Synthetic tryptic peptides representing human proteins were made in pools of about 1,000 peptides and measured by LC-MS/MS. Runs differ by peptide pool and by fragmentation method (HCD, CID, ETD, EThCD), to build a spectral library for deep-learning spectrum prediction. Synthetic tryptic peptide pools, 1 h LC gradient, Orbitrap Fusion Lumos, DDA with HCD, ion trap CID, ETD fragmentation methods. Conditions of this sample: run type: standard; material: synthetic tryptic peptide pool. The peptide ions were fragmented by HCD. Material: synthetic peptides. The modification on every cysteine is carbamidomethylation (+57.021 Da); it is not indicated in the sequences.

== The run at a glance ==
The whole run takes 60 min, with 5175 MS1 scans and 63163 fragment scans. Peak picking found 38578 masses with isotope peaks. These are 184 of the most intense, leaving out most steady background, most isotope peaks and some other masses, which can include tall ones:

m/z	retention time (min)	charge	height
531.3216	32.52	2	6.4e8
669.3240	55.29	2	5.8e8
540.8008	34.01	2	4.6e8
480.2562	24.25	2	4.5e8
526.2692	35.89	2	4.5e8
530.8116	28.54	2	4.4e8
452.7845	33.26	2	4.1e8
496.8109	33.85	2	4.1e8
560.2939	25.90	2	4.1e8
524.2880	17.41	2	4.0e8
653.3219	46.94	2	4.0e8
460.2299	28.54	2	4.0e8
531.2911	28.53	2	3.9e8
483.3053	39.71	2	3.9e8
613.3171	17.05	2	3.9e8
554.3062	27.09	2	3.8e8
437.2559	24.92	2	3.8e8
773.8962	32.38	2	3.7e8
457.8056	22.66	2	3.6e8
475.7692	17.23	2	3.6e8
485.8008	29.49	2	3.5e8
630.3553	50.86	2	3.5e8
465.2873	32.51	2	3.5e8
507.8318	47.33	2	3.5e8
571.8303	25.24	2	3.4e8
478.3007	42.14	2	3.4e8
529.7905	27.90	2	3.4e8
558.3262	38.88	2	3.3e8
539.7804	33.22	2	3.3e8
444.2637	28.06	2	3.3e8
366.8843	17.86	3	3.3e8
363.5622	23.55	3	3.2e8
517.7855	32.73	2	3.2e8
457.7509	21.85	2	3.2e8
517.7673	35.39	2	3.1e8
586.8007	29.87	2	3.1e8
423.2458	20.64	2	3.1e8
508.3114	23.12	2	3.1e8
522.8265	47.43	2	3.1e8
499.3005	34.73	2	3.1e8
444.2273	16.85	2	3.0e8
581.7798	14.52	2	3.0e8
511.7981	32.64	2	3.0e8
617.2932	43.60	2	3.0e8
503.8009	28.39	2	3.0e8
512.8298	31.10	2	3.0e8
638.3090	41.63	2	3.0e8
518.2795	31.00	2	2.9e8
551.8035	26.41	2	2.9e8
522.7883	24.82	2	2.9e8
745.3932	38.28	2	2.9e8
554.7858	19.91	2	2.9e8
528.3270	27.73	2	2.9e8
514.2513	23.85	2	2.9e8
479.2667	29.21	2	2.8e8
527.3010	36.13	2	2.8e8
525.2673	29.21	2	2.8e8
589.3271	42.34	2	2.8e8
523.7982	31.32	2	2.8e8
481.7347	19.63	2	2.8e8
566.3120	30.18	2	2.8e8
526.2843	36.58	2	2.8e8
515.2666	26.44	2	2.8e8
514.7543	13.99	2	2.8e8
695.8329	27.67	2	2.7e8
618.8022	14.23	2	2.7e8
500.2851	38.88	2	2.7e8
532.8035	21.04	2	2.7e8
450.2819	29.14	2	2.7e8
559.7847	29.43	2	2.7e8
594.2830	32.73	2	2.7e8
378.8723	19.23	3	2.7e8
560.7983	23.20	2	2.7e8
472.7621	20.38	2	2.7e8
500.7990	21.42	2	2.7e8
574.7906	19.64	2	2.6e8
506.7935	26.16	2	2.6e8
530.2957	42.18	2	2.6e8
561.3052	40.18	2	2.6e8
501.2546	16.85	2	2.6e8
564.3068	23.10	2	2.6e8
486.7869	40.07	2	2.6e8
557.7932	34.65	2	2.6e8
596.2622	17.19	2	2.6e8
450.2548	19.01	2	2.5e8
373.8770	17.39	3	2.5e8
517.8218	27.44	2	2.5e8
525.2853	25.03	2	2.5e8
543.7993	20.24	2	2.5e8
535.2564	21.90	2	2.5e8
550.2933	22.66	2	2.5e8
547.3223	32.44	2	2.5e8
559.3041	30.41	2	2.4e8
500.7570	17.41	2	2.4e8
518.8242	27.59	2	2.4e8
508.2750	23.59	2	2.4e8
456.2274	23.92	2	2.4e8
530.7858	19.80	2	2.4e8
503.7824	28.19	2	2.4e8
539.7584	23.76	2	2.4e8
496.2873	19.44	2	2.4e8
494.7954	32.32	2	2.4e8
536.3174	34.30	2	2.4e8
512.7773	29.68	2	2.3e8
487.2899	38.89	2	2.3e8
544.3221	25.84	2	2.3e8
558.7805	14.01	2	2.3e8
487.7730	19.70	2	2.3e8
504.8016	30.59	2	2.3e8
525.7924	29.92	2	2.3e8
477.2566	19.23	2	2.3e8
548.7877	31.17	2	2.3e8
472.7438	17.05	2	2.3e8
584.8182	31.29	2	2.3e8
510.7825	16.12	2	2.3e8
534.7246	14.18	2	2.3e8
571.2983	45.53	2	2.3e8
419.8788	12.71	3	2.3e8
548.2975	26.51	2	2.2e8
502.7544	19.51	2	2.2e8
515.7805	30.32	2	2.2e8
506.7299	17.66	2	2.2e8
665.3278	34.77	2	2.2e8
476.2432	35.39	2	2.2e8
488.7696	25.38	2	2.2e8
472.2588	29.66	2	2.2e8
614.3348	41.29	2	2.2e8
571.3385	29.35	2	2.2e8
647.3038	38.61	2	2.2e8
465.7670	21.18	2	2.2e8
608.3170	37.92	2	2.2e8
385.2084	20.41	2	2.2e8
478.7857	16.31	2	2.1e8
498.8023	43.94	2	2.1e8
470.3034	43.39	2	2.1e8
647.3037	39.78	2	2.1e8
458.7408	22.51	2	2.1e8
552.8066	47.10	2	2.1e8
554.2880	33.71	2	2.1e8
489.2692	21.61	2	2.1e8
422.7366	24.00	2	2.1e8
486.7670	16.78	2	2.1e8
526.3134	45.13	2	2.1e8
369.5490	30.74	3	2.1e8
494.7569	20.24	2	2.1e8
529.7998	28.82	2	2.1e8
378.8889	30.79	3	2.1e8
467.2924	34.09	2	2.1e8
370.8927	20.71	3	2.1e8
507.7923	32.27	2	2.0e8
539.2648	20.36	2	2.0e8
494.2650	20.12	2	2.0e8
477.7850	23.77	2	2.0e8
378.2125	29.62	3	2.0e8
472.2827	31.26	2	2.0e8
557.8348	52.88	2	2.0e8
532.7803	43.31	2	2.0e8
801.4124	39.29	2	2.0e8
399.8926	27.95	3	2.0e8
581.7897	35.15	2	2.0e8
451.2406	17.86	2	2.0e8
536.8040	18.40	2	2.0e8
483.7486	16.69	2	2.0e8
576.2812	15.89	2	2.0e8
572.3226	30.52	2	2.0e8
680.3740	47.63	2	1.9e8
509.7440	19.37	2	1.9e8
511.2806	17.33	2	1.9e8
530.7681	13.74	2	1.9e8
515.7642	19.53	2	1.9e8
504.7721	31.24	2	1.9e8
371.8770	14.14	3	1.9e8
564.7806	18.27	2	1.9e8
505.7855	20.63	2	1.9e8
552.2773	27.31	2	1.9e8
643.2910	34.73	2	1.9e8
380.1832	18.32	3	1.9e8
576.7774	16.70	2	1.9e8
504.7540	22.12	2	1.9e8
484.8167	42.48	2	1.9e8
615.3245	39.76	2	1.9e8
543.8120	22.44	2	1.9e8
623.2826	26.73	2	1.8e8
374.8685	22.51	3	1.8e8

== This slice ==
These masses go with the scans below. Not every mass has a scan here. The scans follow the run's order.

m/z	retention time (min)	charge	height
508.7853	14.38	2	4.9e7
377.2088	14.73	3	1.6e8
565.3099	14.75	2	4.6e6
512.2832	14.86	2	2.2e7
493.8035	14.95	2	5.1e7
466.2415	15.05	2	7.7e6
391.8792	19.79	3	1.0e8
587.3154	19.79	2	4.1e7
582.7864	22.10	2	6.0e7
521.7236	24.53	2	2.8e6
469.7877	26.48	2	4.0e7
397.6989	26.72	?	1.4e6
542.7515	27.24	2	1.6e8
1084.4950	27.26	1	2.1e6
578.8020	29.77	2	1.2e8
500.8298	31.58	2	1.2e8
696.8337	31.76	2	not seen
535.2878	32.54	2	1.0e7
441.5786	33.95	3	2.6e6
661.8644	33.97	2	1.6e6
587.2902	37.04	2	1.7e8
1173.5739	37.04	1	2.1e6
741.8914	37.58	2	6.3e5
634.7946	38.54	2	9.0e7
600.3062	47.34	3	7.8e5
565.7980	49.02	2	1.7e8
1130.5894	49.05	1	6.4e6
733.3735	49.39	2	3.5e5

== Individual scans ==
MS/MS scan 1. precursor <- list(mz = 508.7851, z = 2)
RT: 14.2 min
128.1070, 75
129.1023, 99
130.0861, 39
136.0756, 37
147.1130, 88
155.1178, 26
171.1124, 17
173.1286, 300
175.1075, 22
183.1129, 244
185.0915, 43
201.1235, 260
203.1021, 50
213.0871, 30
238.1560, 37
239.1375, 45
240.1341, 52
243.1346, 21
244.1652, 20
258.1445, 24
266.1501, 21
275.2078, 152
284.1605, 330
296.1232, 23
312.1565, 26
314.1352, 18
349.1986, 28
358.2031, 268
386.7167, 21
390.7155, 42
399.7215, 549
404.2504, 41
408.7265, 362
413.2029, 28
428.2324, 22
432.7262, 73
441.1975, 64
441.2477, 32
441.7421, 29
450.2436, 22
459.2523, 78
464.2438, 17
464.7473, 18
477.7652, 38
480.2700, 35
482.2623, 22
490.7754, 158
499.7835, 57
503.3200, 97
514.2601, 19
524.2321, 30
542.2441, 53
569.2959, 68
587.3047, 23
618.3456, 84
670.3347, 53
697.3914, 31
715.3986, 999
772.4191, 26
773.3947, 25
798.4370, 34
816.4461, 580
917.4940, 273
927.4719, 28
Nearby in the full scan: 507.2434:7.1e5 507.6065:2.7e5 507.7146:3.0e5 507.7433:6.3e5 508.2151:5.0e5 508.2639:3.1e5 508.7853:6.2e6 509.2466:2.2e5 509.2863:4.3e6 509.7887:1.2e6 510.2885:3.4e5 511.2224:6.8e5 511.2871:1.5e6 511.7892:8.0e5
Best match: VTTPDVEKK 0.99
Ion assignments:
m/z 129.1023: y1-H2O
m/z 130.0861: y1-NH3
m/z 147.1130: y1
m/z 173.1286: a2
m/z 175.1075: internal TT-CO
m/z 183.1129: b2-H2O
m/z 185.0915: internal PD-CO
m/z 201.1235: b2
m/z 203.1021: internal TT
m/z 213.0871: internal PD
m/z 240.1341: internal EK-H2O
m/z 258.1445: internal EK
m/z 275.2078: y2
m/z 284.1605: b3-H2O
m/z 296.1232: internal TPD-H2O
m/z 312.1565: internal PDV
m/z 314.1352: internal TPD
m/z 349.1986: y6-H2O^2
m/z 358.2031: y6^2
m/z 399.7215: y7-H2O^2
m/z 404.2504: y3
m/z 408.7265: y7^2
m/z 413.2029: internal TPDV
m/z 441.1975: internal PDVE
m/z 450.2436: y8-H2O^2
m/z 459.2523: y8^2
m/z 499.7835: precursor-H2O^2
m/z 503.3200: y4
m/z 569.2959: internal PDVEK
m/z 618.3456: y5
m/z 697.3914: y6-H2O
m/z 715.3986: y6
m/z 798.4370: y7-H2O
m/z 816.4461: y7
m/z 917.4940: y8

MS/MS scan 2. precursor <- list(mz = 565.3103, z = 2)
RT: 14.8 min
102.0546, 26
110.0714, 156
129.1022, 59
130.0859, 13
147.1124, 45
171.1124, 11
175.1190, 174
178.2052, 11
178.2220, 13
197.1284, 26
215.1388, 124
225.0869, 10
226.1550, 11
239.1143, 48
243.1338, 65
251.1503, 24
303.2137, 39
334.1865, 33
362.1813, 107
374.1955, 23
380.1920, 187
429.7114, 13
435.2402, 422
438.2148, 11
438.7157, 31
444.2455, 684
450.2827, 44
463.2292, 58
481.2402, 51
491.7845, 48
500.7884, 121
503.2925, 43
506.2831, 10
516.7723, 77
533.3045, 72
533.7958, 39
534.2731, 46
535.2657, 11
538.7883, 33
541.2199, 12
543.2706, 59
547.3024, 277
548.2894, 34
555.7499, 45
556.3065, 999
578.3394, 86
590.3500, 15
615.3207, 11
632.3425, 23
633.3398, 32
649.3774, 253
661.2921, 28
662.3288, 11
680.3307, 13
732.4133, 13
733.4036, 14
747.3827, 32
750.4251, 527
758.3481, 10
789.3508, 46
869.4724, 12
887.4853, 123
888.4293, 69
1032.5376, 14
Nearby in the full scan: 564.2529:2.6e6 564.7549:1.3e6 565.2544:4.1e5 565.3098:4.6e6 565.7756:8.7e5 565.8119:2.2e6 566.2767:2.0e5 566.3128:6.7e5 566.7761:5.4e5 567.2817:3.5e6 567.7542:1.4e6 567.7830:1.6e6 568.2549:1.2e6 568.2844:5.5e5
Best match: ELHTAQFKR 0.99
Ion assignments:
m/z 102.0546: a1
m/z 110.0714: H immonium
m/z 175.1190: y1
m/z 215.1388: a2
m/z 239.1143: internal HT
m/z 243.1338: b2
m/z 251.1503: internal LH
m/z 303.2137: y2
m/z 362.1813: b3-H2O
m/z 380.1920: b3
m/z 435.2402: y7-H2O^2
m/z 438.2148: internal HTAQ
m/z 444.2455: y7^2
m/z 450.2827: y3
m/z 463.2292: b4-H2O
m/z 481.2402: b4
m/z 491.7845: y8-H2O^2
m/z 500.7884: y8^2
m/z 556.3065: precursor-H2O^2
m/z 578.3394: y4
m/z 649.3774: y5
m/z 662.3288: b6-H2O
m/z 680.3307: b6
m/z 732.4133: y6-H2O
m/z 733.4036: y6-NH3
m/z 750.4251: y6
m/z 869.4724: y7-H2O
m/z 887.4853: y7

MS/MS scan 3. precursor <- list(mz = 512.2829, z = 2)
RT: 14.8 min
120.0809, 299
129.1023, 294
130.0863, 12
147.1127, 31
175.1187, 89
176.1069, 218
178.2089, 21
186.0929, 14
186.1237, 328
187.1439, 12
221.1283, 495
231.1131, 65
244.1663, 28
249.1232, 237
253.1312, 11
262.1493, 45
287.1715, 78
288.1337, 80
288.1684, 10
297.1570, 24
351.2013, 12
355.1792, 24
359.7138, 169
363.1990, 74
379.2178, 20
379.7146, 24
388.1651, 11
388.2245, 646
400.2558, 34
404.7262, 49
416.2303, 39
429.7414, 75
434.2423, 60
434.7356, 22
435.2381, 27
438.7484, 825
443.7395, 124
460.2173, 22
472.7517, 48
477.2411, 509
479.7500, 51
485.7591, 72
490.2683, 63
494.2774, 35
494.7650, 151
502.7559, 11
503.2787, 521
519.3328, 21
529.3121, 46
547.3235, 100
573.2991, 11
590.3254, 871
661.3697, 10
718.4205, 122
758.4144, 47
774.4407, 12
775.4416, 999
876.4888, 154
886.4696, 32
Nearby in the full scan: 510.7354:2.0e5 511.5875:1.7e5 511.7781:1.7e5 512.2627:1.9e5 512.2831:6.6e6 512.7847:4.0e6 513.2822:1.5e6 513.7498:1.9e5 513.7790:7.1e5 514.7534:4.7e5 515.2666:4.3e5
Best match: FTGKINTSR 0.99
Ion assignments:
m/z 120.0809: F immonium
m/z 175.1187: y1
m/z 186.1237: internal GK
m/z 221.1283: a2
m/z 231.1131: b2-H2O
m/z 249.1232: b2
m/z 262.1493: y2
m/z 287.1715: internal TGK
m/z 288.1337: b3-H2O
m/z 351.2013: y6-NH3^2
m/z 359.7138: y6^2
m/z 363.1990: y3
m/z 379.2178: y7-H2O^2
m/z 379.7146: y7-NH3^2
m/z 388.2245: y7^2
m/z 400.2558: internal TGKI
m/z 416.2303: b4-H2O
m/z 429.7414: y8-H2O^2
m/z 434.2423: b4
m/z 435.2381: b4+i
m/z 438.7484: y8^2
m/z 460.2173: y4-NH3
m/z 477.2411: y4
m/z 503.2787: precursor-H2O^2
m/z 519.3328: a5
m/z 529.3121: b5-H2O
m/z 547.3235: b5
m/z 573.2991: y5-NH3
m/z 590.3254: y5
m/z 661.3697: b6
m/z 718.4205: y6
m/z 758.4144: y7-NH3
m/z 775.4416: y7
m/z 876.4888: y8

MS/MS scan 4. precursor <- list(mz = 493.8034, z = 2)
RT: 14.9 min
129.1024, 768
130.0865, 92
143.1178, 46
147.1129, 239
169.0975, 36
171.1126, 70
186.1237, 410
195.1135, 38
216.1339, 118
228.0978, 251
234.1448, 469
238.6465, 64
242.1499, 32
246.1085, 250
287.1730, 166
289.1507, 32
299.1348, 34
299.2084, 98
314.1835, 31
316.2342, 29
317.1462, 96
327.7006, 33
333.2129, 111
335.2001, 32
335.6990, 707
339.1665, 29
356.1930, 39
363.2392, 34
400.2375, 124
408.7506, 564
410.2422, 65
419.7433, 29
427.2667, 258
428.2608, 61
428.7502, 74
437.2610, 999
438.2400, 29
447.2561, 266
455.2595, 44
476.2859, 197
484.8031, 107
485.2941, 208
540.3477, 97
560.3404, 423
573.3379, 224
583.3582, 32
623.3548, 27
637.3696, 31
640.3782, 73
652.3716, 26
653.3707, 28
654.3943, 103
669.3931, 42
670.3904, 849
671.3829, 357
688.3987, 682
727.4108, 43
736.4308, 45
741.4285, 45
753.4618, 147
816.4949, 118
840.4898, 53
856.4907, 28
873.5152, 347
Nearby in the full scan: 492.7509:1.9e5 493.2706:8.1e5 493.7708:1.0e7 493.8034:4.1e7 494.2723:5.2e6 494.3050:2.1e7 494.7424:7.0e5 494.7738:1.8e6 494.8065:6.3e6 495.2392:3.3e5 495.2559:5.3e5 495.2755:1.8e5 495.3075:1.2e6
Best match: LGKQINVSK 0.99
Ion assignments:
m/z 129.1024: y1-H2O
m/z 130.0865: y1-NH3
m/z 143.1178: a2
m/z 147.1129: y1
m/z 171.1126: b2
m/z 186.1237: internal GK
m/z 216.1339: y2-H2O
m/z 234.1448: y2
m/z 242.1499: internal QI
m/z 299.2084: b3
m/z 314.1835: internal GKQ
m/z 327.7006: b6^2
m/z 333.2129: y3
m/z 335.6990: y6-H2O^2
m/z 356.1930: internal QIN
m/z 400.2375: y7-NH3^2
m/z 408.7506: y7^2
m/z 410.2422: b4-NH3
m/z 427.2667: b4
m/z 428.2608: y8-H2O^2
m/z 428.7502: y8-NH3^2
m/z 437.2610: y8^2
m/z 447.2561: y4
m/z 455.2595: internal QINV
m/z 484.8031: precursor-H2O^2
m/z 485.2941: precursor-NH3^2
m/z 540.3477: b5
m/z 560.3404: y5
m/z 637.3696: b6-NH3
m/z 654.3943: b6
m/z 670.3904: y6-H2O
m/z 671.3829: y6-H2O+i
m/z 688.3987: y6
m/z 736.4308: b7-NH3
m/z 753.4618: b7
m/z 816.4949: y7
m/z 840.4898: b8
m/z 856.4907: y8-NH3
m/z 873.5152: y8

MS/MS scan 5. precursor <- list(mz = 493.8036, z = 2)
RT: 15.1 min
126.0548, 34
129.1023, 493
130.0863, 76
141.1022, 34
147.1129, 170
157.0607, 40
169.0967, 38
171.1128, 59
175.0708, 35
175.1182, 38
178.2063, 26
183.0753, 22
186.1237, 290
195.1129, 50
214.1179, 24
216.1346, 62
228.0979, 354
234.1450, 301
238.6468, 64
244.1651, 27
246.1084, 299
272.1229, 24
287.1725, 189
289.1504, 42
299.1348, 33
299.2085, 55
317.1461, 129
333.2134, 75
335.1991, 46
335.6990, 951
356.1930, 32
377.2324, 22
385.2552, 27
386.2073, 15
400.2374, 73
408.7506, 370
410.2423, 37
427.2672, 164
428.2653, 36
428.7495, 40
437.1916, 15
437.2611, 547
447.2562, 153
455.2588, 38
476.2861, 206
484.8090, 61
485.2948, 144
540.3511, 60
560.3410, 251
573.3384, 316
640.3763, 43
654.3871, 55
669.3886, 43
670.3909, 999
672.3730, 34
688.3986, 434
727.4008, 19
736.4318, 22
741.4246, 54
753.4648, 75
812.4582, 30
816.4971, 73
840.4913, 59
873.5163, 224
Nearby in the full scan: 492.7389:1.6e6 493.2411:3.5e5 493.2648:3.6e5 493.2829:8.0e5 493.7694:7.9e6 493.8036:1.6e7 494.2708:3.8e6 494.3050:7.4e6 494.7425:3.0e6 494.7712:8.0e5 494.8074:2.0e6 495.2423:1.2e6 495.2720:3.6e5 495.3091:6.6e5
The same precursor as scan 4 and at about the same time. The peaks in common include scan 4's y3, y4, y5, y6, y7, y7^2, y8 and y8^2.
Best match: LGKQINVSK 0.99
Ion assignments:
m/z 129.1023: y1-H2O
m/z 130.0863: y1-NH3
m/z 147.1129: y1
m/z 171.1128: b2
m/z 186.1237: internal GK
m/z 214.1179: internal NV
m/z 216.1346: y2-H2O
m/z 234.1450: y2
m/z 299.2085: b3
m/z 333.2134: y3
m/z 335.6990: y6-H2O^2
m/z 356.1930: internal QIN
m/z 377.2324: b7^2
m/z 400.2374: y7-NH3^2
m/z 408.7506: y7^2
m/z 410.2423: b4-NH3
m/z 427.2672: b4
m/z 428.2653: b4+i
m/z 428.7495: y8-NH3^2
m/z 437.2611: y8^2
m/z 447.2562: y4
m/z 455.2588: internal QINV
m/z 485.2948: precursor-NH3^2
m/z 540.3511: b5
m/z 560.3410: y5
m/z 654.3871: b6
m/z 670.3909: y6-H2O
m/z 688.3986: y6
m/z 736.4318: b7-NH3
m/z 753.4648: b7
m/z 816.4971: y7
m/z 840.4913: b8
m/z 873.5163: y8

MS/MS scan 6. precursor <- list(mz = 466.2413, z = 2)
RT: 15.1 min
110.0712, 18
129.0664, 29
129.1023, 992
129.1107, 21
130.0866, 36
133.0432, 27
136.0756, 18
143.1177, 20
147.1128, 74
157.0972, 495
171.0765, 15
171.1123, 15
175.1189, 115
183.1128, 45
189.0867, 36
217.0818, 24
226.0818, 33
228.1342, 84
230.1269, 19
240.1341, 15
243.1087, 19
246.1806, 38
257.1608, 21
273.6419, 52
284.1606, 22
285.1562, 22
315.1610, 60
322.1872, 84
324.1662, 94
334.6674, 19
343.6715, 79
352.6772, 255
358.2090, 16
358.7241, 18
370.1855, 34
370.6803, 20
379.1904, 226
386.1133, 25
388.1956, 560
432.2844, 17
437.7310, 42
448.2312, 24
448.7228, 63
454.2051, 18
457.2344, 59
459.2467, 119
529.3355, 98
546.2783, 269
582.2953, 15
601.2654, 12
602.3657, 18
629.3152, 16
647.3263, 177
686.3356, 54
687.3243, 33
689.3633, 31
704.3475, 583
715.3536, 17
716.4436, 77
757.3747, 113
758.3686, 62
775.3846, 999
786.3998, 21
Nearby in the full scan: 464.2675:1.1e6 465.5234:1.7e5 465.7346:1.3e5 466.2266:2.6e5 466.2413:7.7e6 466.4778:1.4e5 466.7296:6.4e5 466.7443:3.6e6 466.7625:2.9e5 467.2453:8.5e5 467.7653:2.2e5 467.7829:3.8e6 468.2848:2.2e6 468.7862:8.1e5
Best match: GVAGTSHFR 0.99
Ion assignments:
m/z 110.0712: H immonium
m/z 129.0664: internal AG
m/z 129.1023: a2
m/z 129.1107: R immonium
m/z 143.1177: internal VA-CO
m/z 157.0972: b2
m/z 171.0765: internal TS-H2O
m/z 171.1123: internal VA
m/z 175.1189: y1
m/z 189.0867: internal TS
m/z 228.1342: b3
m/z 257.1608: a4
m/z 273.6419: y4^2
m/z 285.1562: b4
m/z 315.1610: y5-H2O^2
m/z 322.1872: y2
m/z 324.1662: y5^2
m/z 343.6715: y6-H2O^2
m/z 352.6772: y6^2
m/z 388.1956: y7^2
m/z 437.7310: y8^2
m/z 457.2344: precursor-H2O^2
m/z 459.2467: y3
m/z 546.2783: y4
m/z 629.3152: y5-H2O
m/z 647.3263: y5
m/z 686.3356: y6-H2O
m/z 687.3243: y6-NH3
m/z 704.3475: y6
m/z 775.3846: y7

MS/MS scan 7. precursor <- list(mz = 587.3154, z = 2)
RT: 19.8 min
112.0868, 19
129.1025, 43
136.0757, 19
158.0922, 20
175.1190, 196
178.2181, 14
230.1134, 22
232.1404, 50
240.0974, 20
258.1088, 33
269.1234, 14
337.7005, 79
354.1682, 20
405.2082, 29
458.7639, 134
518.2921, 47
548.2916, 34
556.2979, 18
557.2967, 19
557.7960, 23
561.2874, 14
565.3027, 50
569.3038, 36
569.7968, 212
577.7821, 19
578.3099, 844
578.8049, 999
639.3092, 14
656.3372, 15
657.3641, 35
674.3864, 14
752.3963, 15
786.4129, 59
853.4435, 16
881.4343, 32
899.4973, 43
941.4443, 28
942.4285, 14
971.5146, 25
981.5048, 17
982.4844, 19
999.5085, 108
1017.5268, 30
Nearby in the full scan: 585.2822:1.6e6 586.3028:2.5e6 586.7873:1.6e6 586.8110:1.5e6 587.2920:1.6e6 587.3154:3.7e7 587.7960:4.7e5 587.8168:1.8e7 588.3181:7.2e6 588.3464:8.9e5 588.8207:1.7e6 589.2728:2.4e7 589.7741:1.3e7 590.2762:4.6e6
Best match: QEIERLTER 0.99
Ion assignments:
m/z 112.0868: R-NH3 immonium
m/z 158.0922: y1-NH3
m/z 175.1190: y1
m/z 230.1134: a2
m/z 240.0974: b2-H2O
m/z 258.1088: b2
m/z 337.7005: y5^2
m/z 354.1682: b3-NH3
m/z 405.2082: y3
m/z 458.7639: y7^2
m/z 518.2921: y4
m/z 578.3099: precursor-H2O^2
m/z 578.8049: precursor-NH3^2
m/z 639.3092: b5-NH3
m/z 656.3372: b5
m/z 657.3641: y5-NH3
m/z 752.3963: b6-NH3
m/z 786.4129: y6-NH3
m/z 853.4435: b7-NH3
m/z 899.4973: y7-NH3
m/z 971.5146: a8
m/z 981.5048: b8-H2O
m/z 982.4844: b8-NH3
m/z 999.5085: b8

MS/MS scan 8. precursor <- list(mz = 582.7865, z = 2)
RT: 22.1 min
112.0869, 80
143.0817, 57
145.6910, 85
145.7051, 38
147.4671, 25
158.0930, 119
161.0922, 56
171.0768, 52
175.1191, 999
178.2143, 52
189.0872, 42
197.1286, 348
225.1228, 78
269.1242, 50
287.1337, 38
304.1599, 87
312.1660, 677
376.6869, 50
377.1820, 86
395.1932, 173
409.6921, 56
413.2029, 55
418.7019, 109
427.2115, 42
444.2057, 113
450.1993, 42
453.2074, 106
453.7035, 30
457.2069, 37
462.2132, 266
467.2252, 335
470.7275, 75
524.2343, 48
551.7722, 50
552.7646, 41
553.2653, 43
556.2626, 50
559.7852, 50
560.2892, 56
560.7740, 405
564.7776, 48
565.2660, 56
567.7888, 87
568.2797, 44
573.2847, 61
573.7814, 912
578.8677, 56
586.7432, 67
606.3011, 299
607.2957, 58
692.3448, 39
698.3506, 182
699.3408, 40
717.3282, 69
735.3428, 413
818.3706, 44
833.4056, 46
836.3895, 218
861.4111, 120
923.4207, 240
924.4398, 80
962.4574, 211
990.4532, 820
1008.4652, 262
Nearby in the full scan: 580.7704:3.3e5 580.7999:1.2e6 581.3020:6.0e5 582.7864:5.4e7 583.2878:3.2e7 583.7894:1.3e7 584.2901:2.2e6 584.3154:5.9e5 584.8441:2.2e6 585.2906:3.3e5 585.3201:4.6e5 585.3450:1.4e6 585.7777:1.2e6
Best match: [Gln->pyro-Glu]-QISTERYER 0.95
Ion assignments:
m/z 112.0869: R-NH3 immonium
m/z 158.0930: y1-NH3
m/z 161.0922: internal ST-CO
m/z 171.0768: internal ST-H2O
m/z 175.1191: y1
m/z 189.0872: internal ST
m/z 197.1286: a2
m/z 225.1228: b2
m/z 287.1337: y2-NH3
m/z 304.1599: y2
m/z 376.6869: y5^2
m/z 395.1932: b4-H2O
m/z 413.2029: b4
m/z 418.7019: y6-NH3^2
m/z 427.2115: y6^2
m/z 450.1993: y3-NH3
m/z 462.2132: y7-NH3^2
m/z 467.2252: y3
m/z 470.7275: y7^2
m/z 524.2343: b5-H2O
m/z 573.7814: precursor-H2O^2
m/z 606.3011: y4-NH3
m/z 607.2957: y4-NH3+i
m/z 698.3506: b6
m/z 735.3428: y5-NH3
m/z 833.4056: a7
m/z 836.3895: y6-NH3
m/z 861.4111: b7
m/z 923.4207: y7-NH3
m/z 924.4398: y7-NH3+i
m/z 962.4574: a8
m/z 990.4532: b8

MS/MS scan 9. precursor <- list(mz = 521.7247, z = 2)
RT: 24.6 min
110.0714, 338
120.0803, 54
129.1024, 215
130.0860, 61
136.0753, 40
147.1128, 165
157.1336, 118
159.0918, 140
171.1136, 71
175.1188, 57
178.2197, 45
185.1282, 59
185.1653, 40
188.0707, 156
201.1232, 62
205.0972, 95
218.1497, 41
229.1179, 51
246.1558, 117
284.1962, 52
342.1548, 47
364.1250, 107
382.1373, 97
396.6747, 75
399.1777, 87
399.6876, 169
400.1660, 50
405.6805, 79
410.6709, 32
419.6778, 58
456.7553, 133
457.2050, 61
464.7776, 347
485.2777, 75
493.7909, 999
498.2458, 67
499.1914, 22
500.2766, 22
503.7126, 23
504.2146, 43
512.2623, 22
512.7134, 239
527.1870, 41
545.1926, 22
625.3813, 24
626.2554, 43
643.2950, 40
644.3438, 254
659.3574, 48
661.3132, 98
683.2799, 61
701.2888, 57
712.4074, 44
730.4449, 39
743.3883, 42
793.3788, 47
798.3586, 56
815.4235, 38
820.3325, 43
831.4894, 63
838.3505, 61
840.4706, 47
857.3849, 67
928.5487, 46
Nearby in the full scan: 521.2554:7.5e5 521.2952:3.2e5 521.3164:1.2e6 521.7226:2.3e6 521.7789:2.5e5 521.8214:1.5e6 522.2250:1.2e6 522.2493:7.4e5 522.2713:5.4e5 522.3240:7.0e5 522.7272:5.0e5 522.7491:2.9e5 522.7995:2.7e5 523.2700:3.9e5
Best match: EDHYVGHW 0.99
Ion assignments:
m/z 110.0714: H immonium
m/z 136.0753: Y immonium
m/z 159.0918: W immonium
m/z 205.0972: y1
m/z 342.1548: y2
m/z 364.1250: b3-H2O
m/z 382.1373: b3
m/z 399.1777: y3
m/z 399.6876: y6^2
m/z 410.6709: b7-H2O^2
m/z 419.6778: b7^2
m/z 457.2050: y7^2
m/z 498.2458: y4
m/z 512.7134: precursor-H2O^2
m/z 527.1870: b4-H2O
m/z 545.1926: b4
m/z 626.2554: b5-H2O
m/z 661.3132: y5
m/z 683.2799: b6-H2O
m/z 701.2888: b6
m/z 798.3586: y6
m/z 820.3325: b7-H2O
m/z 838.3505: b7

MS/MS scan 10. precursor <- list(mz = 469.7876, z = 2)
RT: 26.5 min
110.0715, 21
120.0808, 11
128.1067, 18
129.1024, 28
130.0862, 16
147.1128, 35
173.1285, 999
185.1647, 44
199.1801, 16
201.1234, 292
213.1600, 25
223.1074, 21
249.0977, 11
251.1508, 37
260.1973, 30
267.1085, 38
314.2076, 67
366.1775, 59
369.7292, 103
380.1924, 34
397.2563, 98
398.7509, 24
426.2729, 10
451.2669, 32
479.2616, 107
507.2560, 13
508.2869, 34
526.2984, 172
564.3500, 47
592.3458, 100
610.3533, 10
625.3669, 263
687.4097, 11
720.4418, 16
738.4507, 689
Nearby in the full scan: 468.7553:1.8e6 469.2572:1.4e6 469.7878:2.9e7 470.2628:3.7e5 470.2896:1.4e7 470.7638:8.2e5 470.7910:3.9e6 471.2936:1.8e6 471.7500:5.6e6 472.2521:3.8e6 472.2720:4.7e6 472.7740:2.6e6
Best match: SILVEHLK 0.99
Ion assignments:
m/z 110.0715: H immonium
m/z 129.1024: y1-H2O
m/z 130.0862: y1-NH3
m/z 147.1128: y1
m/z 173.1285: a2
m/z 185.1647: internal LV-CO
m/z 201.1234: b2
m/z 213.1600: internal LV
m/z 249.0977: internal EH-H2O
m/z 251.1508: internal HL
m/z 260.1973: y2
m/z 267.1085: internal EH
m/z 314.2076: b3
m/z 366.1775: internal VEH
m/z 369.7292: y6^2
m/z 380.1924: internal EHL
m/z 397.2563: y3
m/z 426.2729: y7^2
m/z 479.2616: internal LVEH
m/z 508.2869: y4-H2O
m/z 526.2984: y4
m/z 625.3669: y5
m/z 720.4418: y6-H2O
m/z 738.4507: y6

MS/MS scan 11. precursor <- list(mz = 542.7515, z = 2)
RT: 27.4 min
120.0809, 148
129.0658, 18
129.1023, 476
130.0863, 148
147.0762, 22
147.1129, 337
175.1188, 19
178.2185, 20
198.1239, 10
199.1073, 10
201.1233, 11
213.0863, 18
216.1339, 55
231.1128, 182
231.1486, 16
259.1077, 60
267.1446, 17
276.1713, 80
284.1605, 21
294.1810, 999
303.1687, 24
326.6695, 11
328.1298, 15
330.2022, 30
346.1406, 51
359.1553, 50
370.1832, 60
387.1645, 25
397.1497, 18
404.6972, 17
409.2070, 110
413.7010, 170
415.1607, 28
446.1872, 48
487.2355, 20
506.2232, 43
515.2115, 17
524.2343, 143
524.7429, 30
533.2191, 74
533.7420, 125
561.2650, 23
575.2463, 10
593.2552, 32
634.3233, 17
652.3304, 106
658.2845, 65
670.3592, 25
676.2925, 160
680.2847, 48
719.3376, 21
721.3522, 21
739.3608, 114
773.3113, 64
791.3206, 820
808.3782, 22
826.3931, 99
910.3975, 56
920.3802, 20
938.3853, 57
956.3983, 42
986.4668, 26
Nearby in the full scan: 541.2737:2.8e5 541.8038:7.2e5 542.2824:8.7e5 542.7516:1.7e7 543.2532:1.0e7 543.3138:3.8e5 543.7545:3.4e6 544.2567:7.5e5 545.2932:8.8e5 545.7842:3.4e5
Best match: [Gln->pyro-Glu]-QFSSKDDFK 0.99
Ion assignments:
m/z 120.0809: F immonium
m/z 129.1023: y1-H2O
m/z 130.0863: y1-NH3
m/z 147.1129: y1
m/z 198.1239: internal SK-H2O
m/z 216.1339: internal SK
m/z 231.1128: a2
m/z 259.1077: b2
m/z 276.1713: y2-H2O
m/z 294.1810: y2
m/z 303.1687: internal SSK
m/z 326.6695: y5^2
m/z 328.1298: b3-H2O
m/z 346.1406: b3
m/z 359.1553: internal KDD
m/z 370.1832: y6^2
m/z 404.6972: y7-H2O^2
m/z 409.2070: y3
m/z 413.7010: y7^2
m/z 415.1607: b4-H2O
m/z 446.1872: internal SKDD
m/z 487.2355: y8^2
m/z 506.2232: y4-H2O
m/z 524.2343: y4
m/z 533.7420: precursor-H2O^2
m/z 561.2650: b5
m/z 634.3233: y5-H2O
m/z 652.3304: y5
m/z 658.2845: b6-H2O
m/z 676.2925: b6
m/z 721.3522: y6-H2O
m/z 739.3608: y6
m/z 773.3113: b7-H2O
m/z 791.3206: b7
m/z 808.3782: y7-H2O
m/z 826.3931: y7
m/z 910.3975: a8
m/z 920.3802: b8-H2O
m/z 938.3853: b8

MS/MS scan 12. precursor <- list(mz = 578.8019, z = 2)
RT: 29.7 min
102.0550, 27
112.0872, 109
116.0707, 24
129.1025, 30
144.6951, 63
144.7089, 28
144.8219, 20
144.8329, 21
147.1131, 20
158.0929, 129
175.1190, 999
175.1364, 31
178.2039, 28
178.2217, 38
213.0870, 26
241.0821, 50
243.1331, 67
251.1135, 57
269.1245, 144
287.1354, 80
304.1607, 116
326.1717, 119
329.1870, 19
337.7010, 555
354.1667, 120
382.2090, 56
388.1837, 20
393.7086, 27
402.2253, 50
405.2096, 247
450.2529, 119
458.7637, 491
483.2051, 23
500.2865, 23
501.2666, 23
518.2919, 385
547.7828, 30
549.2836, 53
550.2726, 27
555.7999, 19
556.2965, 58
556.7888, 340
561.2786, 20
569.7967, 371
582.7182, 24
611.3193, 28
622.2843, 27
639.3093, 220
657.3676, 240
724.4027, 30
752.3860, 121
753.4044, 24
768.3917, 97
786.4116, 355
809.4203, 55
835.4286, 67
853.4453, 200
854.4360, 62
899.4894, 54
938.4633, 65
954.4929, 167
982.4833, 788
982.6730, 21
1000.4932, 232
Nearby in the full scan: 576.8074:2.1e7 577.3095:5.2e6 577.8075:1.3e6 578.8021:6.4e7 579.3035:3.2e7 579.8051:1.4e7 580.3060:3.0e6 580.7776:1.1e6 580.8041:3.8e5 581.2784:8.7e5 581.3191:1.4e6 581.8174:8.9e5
Relative to scan 7, the neutral mass is about 17.03 Da lighter. The peaks in common include that scan's y1, y3, y4, y5^2 and y7^2. Moved by the same mass: scan 7's b2 to 241.0821, b5 to 639.3093, b8 to 982.4833.
Best match: [Gln->pyro-Glu]-QEIERLTER 0.99
Ion assignments:
m/z 102.0550: E immonium
m/z 112.0872: R-NH3 immonium
m/z 158.0929: y1-NH3
m/z 175.1190: y1
m/z 213.0870: a2
m/z 241.0821: b2
m/z 243.1331: internal EI
m/z 287.1354: y2-NH3
m/z 304.1607: y2
m/z 326.1717: a3
m/z 329.1870: y5-NH3^2
m/z 337.7010: y5^2
m/z 354.1667: b3
m/z 388.1837: y3-NH3
m/z 393.7086: y6-NH3^2
m/z 402.2253: y6^2
m/z 405.2096: y3
m/z 450.2529: y7-NH3^2
m/z 458.7637: y7^2
m/z 483.2051: b4
m/z 500.2865: y4-H2O
m/z 501.2666: y4-NH3
m/z 518.2919: y4
m/z 569.7967: precursor-H2O^2
m/z 611.3193: a5
m/z 622.2843: b5-NH3
m/z 639.3093: b5
m/z 657.3676: y5-NH3
m/z 724.4027: a6
m/z 752.3860: b6
m/z 786.4116: y6-NH3
m/z 835.4286: b7-H2O
m/z 853.4453: b7
m/z 854.4360: b7+i
m/z 899.4894: y7-NH3
m/z 954.4929: a8
m/z 982.4833: b8

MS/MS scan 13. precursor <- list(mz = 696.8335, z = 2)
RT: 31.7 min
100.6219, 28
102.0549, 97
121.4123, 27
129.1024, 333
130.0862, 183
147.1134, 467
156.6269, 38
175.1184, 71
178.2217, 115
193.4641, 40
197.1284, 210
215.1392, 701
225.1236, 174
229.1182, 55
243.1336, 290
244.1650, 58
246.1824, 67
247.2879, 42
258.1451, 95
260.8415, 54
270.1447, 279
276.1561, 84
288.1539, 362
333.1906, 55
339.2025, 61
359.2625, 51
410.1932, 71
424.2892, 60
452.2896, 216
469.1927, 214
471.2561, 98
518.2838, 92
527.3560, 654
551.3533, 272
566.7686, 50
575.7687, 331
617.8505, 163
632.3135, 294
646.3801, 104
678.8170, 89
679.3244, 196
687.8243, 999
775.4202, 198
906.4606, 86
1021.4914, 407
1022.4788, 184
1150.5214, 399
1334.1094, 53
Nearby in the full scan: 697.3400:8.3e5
Best match: ELEDMEKELEK 0.99
Ion assignments:
m/z 102.0549: a1
m/z 129.1024: y1-H2O
m/z 130.0862: y1-NH3
m/z 147.1134: y1
m/z 215.1392: a2
m/z 225.1236: b2-H2O
m/z 243.1336: b2
m/z 258.1451: y2-H2O
m/z 276.1561: y2
m/z 469.1927: b4-H2O
m/z 518.2838: y4
m/z 566.7686: y9-H2O^2
m/z 575.7687: y9^2
m/z 632.3135: y10^2
m/z 646.3801: y5
m/z 687.8243: precursor-H2O^2
m/z 775.4202: y6
m/z 906.4606: y7
m/z 1021.4914: y8
m/z 1022.4788: y8+i
m/z 1150.5214: y9

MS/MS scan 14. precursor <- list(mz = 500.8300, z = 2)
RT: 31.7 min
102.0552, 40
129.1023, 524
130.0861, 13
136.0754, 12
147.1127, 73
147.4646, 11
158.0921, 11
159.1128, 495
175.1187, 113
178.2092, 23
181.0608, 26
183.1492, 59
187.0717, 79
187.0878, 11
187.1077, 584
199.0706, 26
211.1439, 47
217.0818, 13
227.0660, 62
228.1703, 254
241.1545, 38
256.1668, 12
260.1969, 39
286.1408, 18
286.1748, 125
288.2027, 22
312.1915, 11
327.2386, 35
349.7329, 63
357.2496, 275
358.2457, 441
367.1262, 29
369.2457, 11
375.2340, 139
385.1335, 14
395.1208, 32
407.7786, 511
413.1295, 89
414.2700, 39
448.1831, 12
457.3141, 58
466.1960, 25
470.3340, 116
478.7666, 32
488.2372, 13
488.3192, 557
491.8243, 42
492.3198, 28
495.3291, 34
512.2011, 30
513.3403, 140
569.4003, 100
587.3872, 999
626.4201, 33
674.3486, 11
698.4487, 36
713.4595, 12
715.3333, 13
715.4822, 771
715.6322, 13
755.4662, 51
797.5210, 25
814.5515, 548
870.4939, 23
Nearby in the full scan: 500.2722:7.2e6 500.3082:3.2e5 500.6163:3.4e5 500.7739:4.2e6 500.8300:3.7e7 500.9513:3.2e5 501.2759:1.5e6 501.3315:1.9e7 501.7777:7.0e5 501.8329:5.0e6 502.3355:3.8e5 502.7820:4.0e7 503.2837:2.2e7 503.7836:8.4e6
Best match: SVVKVLSLR 0.99
Ion assignments:
m/z 158.0921: y1-NH3
m/z 159.1128: a2
m/z 175.1187: y1
m/z 187.1077: b2
m/z 228.1703: internal VK
m/z 286.1748: b3
m/z 288.2027: y2
m/z 327.2386: internal VVK
m/z 349.7329: y6-NH3^2
m/z 358.2457: y6^2
m/z 375.2340: y3
m/z 407.7786: y7^2
m/z 414.2700: b4
m/z 457.3141: y8^2
m/z 488.3192: y4
m/z 491.8243: precursor-H2O^2
m/z 492.3198: precursor-NH3^2
m/z 495.3291: b5-H2O
m/z 513.3403: b5
m/z 587.3872: y5
m/z 626.4201: b6
m/z 698.4487: y6-NH3
m/z 713.4595: b7
m/z 715.4822: y6
m/z 797.5210: y7-NH3
m/z 814.5515: y7

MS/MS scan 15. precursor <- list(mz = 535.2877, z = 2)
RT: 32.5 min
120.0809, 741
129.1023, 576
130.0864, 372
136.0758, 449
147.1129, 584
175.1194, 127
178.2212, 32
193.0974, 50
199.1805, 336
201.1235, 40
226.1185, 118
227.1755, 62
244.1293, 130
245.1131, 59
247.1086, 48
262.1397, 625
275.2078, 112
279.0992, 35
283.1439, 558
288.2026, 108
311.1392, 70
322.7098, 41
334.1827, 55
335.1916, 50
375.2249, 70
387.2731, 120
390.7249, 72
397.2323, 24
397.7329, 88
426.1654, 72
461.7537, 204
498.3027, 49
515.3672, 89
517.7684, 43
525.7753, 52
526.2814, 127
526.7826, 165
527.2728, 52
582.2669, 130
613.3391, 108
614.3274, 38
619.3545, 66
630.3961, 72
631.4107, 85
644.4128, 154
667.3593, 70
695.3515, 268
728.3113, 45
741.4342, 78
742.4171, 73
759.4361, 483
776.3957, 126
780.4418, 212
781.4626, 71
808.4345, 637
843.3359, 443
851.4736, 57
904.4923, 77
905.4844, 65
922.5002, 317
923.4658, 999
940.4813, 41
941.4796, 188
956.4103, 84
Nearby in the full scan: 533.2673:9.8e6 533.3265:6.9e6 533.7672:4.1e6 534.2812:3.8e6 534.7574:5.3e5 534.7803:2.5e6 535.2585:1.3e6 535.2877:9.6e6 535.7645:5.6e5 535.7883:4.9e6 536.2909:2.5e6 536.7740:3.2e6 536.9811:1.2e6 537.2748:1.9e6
Best match: FYDRLIDK 0.99
Ion assignments:
m/z 120.0809: F immonium
m/z 129.1023: y1-H2O
m/z 130.0864: y1-NH3
m/z 136.0758: Y immonium
m/z 147.1129: y1
m/z 199.1805: internal LI-CO
m/z 227.1755: internal LI
m/z 244.1293: y2-H2O
m/z 245.1131: y2-NH3
m/z 262.1397: y2
m/z 279.0992: internal YD
m/z 283.1439: a2
m/z 311.1392: b2
m/z 322.7098: y5^2
m/z 375.2249: y3
m/z 426.1654: b3
m/z 461.7537: y7^2
m/z 498.3027: internal DRLI
m/z 526.2814: precursor-H2O^2
m/z 526.7826: precursor-H2O^2+i
m/z 582.2669: b4
m/z 644.4128: y5
m/z 667.3593: a5
m/z 695.3515: b5
m/z 742.4171: y6-NH3
m/z 759.4361: y6
m/z 780.4418: a6
m/z 808.4345: b6
m/z 904.4923: y7-H2O
m/z 905.4844: y7-H2O+i
m/z 922.5002: y7
m/z 923.4658: b7

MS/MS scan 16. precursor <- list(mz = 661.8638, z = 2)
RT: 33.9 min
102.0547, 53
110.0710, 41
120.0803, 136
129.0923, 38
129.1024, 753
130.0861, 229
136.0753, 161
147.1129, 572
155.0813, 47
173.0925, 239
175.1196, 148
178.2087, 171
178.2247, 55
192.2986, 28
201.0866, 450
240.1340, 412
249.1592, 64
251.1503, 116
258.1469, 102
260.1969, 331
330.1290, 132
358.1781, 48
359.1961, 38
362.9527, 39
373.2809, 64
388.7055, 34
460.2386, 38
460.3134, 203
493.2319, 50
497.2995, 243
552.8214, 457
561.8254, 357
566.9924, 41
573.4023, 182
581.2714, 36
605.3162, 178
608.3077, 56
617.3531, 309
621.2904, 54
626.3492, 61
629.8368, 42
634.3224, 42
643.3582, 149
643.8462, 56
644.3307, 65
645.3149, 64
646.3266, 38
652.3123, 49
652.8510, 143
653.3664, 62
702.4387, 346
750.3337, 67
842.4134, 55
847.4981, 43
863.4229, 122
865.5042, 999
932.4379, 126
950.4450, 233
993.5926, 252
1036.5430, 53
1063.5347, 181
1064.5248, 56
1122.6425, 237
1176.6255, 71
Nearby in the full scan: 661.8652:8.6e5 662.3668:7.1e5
Best match: AEEKYEISLLK 0.99
Ion assignments:
m/z 102.0547: E immonium
m/z 129.1024: y1-H2O
m/z 130.0861: y1-NH3
m/z 136.0753: Y immonium
m/z 147.1129: y1
m/z 173.0925: a2
m/z 201.0866: b2
m/z 240.1340: internal EK-H2O
m/z 258.1469: internal EK
m/z 260.1969: y2
m/z 330.1290: b3
m/z 373.2809: y3
m/z 460.3134: y4
m/z 493.2319: internal YEIS
m/z 497.2995: y8^2
m/z 552.8214: y9-H2O^2
m/z 561.8254: y9^2
m/z 573.4023: y5
m/z 621.2904: b5
m/z 626.3492: y10^2
m/z 652.8510: precursor-H2O^2
m/z 702.4387: y6
m/z 750.3337: b6
m/z 847.4981: y7-H2O
m/z 863.4229: b7
m/z 865.5042: y7
m/z 932.4379: b8-H2O
m/z 950.4450: b8
m/z 993.5926: y8
m/z 1063.5347: b9
m/z 1064.5248: b9+i
m/z 1122.6425: y9
m/z 1176.6255: b10

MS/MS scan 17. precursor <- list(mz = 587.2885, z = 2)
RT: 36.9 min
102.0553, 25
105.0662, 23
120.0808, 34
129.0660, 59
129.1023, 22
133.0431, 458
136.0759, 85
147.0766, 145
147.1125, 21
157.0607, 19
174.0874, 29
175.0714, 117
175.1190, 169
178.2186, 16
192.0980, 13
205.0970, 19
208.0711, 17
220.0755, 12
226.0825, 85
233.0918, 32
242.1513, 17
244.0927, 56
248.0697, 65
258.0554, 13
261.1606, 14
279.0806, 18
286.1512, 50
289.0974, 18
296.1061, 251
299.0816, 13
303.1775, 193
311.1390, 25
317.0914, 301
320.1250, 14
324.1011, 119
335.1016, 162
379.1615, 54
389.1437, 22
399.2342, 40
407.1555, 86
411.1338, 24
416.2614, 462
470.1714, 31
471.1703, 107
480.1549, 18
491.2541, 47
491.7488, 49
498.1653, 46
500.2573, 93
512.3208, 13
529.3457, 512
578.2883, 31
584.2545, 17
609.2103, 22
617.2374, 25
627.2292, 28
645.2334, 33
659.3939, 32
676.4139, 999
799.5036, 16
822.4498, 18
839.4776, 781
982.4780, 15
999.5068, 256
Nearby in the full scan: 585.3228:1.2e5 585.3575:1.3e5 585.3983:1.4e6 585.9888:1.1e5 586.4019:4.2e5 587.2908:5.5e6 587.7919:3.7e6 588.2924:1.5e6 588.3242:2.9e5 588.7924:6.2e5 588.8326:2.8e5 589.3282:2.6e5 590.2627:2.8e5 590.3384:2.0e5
Best match: SSCYFILQR 0.99
Ion assignments:
m/z 120.0808: F immonium
m/z 133.0431: C(cam) immonium
m/z 136.0759: Y immonium
m/z 147.0766: a2
m/z 157.0607: b2-H2O
m/z 175.0714: b2
m/z 175.1190: y1
m/z 220.0755: internal SC-CO
m/z 242.1513: internal LQ
m/z 248.0697: internal SC
m/z 261.1606: internal FI
m/z 286.1512: y2-NH3
m/z 296.1061: internal CY-CO
m/z 303.1775: y2
m/z 311.1390: internal YF
m/z 317.0914: b3-H2O
m/z 324.1011: internal CY
m/z 335.1016: b3
m/z 399.2342: y3-NH3
m/z 411.1338: internal SCY
m/z 416.2614: y3
m/z 470.1714: a4
m/z 471.1703: internal CYF
m/z 480.1549: b4-H2O
m/z 491.7488: y7-NH3^2
m/z 498.1653: b4
m/z 500.2573: y7^2
m/z 512.3208: y4-NH3
m/z 529.3457: y4
m/z 578.2883: precursor-H2O^2
m/z 584.2545: internal CYFI
m/z 617.2374: a5
m/z 627.2292: b5-H2O
m/z 645.2334: b5
m/z 659.3939: y5-NH3
m/z 676.4139: y5
m/z 822.4498: y6-NH3
m/z 839.4776: y6
m/z 982.4780: y7-NH3
m/z 999.5068: y7

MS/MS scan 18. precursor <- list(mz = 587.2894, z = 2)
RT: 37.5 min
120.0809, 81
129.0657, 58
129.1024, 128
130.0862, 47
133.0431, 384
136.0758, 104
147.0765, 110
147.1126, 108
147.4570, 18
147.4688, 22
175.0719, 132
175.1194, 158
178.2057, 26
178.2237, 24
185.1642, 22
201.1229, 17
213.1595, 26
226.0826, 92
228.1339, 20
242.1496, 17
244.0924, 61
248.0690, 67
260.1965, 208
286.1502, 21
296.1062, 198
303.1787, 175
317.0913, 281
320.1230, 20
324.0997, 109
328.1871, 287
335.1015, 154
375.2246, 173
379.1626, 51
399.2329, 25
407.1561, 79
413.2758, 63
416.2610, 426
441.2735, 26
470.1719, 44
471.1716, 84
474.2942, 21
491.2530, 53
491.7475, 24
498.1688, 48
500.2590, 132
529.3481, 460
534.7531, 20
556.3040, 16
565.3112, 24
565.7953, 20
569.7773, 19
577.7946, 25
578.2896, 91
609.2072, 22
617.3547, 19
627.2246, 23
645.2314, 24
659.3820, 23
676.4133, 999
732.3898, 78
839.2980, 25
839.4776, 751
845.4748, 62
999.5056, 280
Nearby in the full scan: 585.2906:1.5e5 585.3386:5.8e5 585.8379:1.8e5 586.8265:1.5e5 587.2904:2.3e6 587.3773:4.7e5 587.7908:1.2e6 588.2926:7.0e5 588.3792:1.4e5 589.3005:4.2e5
The same precursor as scan 17. Recurring here: scan 17's y1, y2, y3, y4, y5, y6, y7 and y7^2.
Best match: SSCYFILQR 0.99
Ion assignments:
m/z 120.0809: F immonium
m/z 133.0431: C(cam) immonium
m/z 136.0758: Y immonium
m/z 147.0765: a2
m/z 175.0719: b2
m/z 175.1194: y1
m/z 242.1496: internal LQ
m/z 248.0690: internal SC
m/z 286.1502: y2-NH3
m/z 296.1062: internal CY-CO
m/z 303.1787: y2
m/z 317.0913: b3-H2O
m/z 324.0997: internal CY
m/z 335.1015: b3
m/z 399.2329: y3-NH3
m/z 416.2610: y3
m/z 470.1719: a4
m/z 471.1716: internal CYF
m/z 491.7475: y7-NH3^2
m/z 498.1688: b4
m/z 500.2590: y7^2
m/z 529.3481: y4
m/z 578.2896: precursor-H2O^2
m/z 627.2246: b5-H2O
m/z 645.2314: b5
m/z 659.3820: y5-NH3
m/z 676.4133: y5
m/z 839.4776: y6
m/z 999.5056: y7

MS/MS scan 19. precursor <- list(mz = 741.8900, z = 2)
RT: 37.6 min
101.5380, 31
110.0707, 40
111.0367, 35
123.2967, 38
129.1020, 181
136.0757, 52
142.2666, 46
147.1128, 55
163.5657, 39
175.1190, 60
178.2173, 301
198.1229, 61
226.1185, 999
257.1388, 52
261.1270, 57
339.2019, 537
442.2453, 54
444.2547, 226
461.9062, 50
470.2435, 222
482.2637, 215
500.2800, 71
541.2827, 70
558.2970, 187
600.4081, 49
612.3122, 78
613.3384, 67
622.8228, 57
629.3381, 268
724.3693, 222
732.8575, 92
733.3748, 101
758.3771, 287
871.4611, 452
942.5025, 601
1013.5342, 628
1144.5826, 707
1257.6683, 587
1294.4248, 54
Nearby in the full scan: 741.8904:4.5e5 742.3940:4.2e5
Best match: PQIMAALEANPTAR 0.99
Ion assignments:
m/z 175.1190: y1
m/z 198.1229: a2
m/z 226.1185: b2
m/z 339.2019: b3
m/z 442.2453: a4
m/z 444.2547: y4
m/z 470.2435: b4
m/z 541.2827: b5
m/z 558.2970: y5
m/z 612.3122: b6
m/z 629.3381: y6
m/z 733.3748: precursor-NH3^2
m/z 758.3771: y7
m/z 871.4611: y8
m/z 942.5025: y9
m/z 1013.5342: y10
m/z 1144.5826: y11
m/z 1257.6683: y12

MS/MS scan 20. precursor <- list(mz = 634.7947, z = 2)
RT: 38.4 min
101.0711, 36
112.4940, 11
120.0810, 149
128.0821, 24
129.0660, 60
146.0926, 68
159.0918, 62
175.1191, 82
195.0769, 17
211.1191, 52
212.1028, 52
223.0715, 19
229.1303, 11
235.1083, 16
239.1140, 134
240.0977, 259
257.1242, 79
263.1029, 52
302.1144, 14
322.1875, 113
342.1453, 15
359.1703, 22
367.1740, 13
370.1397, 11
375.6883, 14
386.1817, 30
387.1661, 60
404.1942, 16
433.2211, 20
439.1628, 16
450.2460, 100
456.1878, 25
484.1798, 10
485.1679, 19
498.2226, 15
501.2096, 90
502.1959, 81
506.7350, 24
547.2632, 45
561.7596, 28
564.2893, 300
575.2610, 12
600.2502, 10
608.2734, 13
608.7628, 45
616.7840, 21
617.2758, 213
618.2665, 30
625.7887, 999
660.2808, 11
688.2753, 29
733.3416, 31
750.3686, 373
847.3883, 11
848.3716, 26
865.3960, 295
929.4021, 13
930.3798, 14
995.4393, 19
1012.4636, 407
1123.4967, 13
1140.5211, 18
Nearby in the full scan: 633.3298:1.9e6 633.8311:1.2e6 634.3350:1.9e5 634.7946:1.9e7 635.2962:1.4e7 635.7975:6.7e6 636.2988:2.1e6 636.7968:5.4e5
Best match: QQFDWNQFR 0.99
Ion assignments:
m/z 101.0711: a1
m/z 120.0810: F immonium
m/z 159.0918: W immonium
m/z 175.1191: y1
m/z 229.1303: a2
m/z 235.1083: internal FD-CO
m/z 239.1140: b2-H2O
m/z 240.0977: b2-NH3
m/z 257.1242: b2
m/z 263.1029: internal FD
m/z 302.1144: internal DW
m/z 322.1875: y2
m/z 367.1740: y5-NH3^2
m/z 375.6883: y5^2
m/z 386.1817: b3-H2O
m/z 387.1661: b3-NH3
m/z 404.1942: b3
m/z 433.2211: y3-NH3
m/z 450.2460: y3
m/z 498.2226: y7-NH3^2
m/z 501.2096: b4-H2O
m/z 502.1959: b4-NH3
m/z 506.7350: y7^2
m/z 547.2632: y4-NH3
m/z 561.7596: y8-H2O^2
m/z 564.2893: y4
m/z 625.7887: precursor-H2O^2
m/z 688.2753: b5-NH3
m/z 733.3416: y5-NH3
m/z 750.3686: y5
m/z 847.3883: y6-H2O
m/z 848.3716: y6-NH3
m/z 865.3960: y6
m/z 930.3798: b7-NH3
m/z 995.4393: y7-NH3
m/z 1012.4636: y7
m/z 1123.4967: y8-NH3
m/z 1140.5211: y8

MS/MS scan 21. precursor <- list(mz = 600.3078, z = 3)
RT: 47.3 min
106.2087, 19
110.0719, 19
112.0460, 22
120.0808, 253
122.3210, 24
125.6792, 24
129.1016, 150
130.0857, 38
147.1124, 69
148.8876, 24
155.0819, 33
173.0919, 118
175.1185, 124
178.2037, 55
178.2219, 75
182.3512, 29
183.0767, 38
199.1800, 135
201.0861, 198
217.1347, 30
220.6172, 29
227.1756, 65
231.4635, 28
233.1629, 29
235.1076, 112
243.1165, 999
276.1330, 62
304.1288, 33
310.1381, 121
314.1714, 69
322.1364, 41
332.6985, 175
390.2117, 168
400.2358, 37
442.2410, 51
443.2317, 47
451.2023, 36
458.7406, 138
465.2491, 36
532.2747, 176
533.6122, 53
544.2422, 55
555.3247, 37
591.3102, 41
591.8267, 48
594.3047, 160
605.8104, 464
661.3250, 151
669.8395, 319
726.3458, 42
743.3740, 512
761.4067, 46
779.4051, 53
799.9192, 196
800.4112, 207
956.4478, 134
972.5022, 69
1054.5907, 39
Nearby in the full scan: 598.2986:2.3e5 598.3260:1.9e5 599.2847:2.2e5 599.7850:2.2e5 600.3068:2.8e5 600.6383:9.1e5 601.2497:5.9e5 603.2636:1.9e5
Best match: EALFQFFHN[Deamidated]GRYLR 0.98
Ion assignments:
m/z 110.0719: H immonium
m/z 120.0808: F immonium
m/z 173.0919: a2
m/z 175.1185: y1
m/z 183.0767: b2-H2O
m/z 201.0861: b2
m/z 276.1330: internal FQ
m/z 314.1714: b3
m/z 332.6985: y5^2
m/z 390.2117: y6^2
m/z 443.2317: b4-H2O
m/z 458.7406: y7^2
m/z 532.2747: y8^2
m/z 533.6122: y12^3
m/z 594.3047: precursor-H2O^3
m/z 605.8104: y9^2
m/z 661.3250: y10-NH3^2
m/z 669.8395: y10^2
m/z 743.3740: y11^2
m/z 799.9192: y12^2
m/z 800.4112: y12^2+i

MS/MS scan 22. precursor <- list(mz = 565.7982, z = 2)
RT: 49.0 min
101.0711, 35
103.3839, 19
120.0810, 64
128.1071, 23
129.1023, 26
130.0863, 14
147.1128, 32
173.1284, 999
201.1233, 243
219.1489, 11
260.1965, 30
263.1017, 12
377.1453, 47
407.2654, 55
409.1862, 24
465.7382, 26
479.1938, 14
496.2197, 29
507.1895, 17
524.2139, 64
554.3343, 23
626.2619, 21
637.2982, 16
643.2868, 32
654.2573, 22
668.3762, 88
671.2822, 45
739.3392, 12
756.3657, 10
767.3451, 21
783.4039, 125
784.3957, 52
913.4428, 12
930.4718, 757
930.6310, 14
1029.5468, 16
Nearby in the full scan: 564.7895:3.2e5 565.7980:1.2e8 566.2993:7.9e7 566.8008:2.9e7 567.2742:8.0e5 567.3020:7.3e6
Best match: TVFDNFFIK 0.99
Ion assignments:
m/z 120.0810: F immonium
m/z 129.1023: y1-H2O
m/z 130.0863: y1-NH3
m/z 147.1128: y1
m/z 173.1284: a2
m/z 201.1233: b2
m/z 260.1965: y2
m/z 263.1017: internal FD
m/z 377.1453: internal FDN
m/z 407.2654: y3
m/z 409.1862: internal NFF
m/z 465.7382: y7^2
m/z 524.2139: internal FDNF
m/z 554.3343: y4
m/z 668.3762: y5
m/z 783.4039: y6
m/z 784.3957: y6+i
m/z 913.4428: y7-NH3
m/z 930.4718: y7
m/z 1029.5468: y8

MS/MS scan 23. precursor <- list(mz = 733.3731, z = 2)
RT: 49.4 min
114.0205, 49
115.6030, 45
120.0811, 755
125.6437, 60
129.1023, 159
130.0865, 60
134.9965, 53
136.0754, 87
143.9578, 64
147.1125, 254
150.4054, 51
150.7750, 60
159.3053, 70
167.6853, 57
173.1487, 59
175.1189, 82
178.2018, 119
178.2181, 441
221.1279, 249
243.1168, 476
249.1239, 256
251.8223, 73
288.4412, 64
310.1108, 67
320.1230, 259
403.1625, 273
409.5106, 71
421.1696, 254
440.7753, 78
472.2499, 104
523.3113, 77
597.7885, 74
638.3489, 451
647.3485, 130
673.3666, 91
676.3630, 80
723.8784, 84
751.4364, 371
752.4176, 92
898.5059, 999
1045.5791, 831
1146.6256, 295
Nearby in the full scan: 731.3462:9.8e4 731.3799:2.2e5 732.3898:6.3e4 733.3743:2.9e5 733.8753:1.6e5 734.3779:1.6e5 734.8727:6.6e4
Best match: no confident match

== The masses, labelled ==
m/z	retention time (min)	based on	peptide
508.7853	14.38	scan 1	VTTPDVEKK
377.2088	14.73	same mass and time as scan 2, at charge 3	ELHTAQFKR
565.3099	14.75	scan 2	ELHTAQFKR
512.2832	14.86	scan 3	FTGKINTSR
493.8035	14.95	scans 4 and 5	LGKQINVSK
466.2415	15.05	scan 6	GVAGTSHFR
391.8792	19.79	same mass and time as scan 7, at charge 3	QEIERLTER
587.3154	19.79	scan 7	QEIERLTER
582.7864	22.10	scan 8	[Gln->pyro-Glu]-QISTERYER
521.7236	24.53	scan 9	EDHYVGHW
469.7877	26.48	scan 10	SILVEHLK
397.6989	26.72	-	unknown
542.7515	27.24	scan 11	[Gln->pyro-Glu]-QFSSKDDFK
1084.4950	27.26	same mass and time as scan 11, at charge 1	[Gln->pyro-Glu]-QFSSKDDFK
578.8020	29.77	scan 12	[Gln->pyro-Glu]-QEIERLTER
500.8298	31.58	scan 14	SVVKVLSLR
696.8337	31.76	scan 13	ELEDMEKELEK
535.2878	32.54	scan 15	FYDRLIDK
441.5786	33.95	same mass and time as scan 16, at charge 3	AEEKYEISLLK
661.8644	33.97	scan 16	AEEKYEISLLK
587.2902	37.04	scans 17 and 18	SSCYFILQR
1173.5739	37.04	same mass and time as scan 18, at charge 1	SSCYFILQR
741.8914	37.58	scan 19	PQIMAALEANPTAR
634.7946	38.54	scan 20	QQFDWNQFR
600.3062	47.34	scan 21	EALFQFFHN[Deamidated]GRYLR
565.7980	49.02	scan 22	TVFDNFFIK
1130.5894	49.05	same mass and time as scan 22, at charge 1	TVFDNFFIK
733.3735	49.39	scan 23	unknown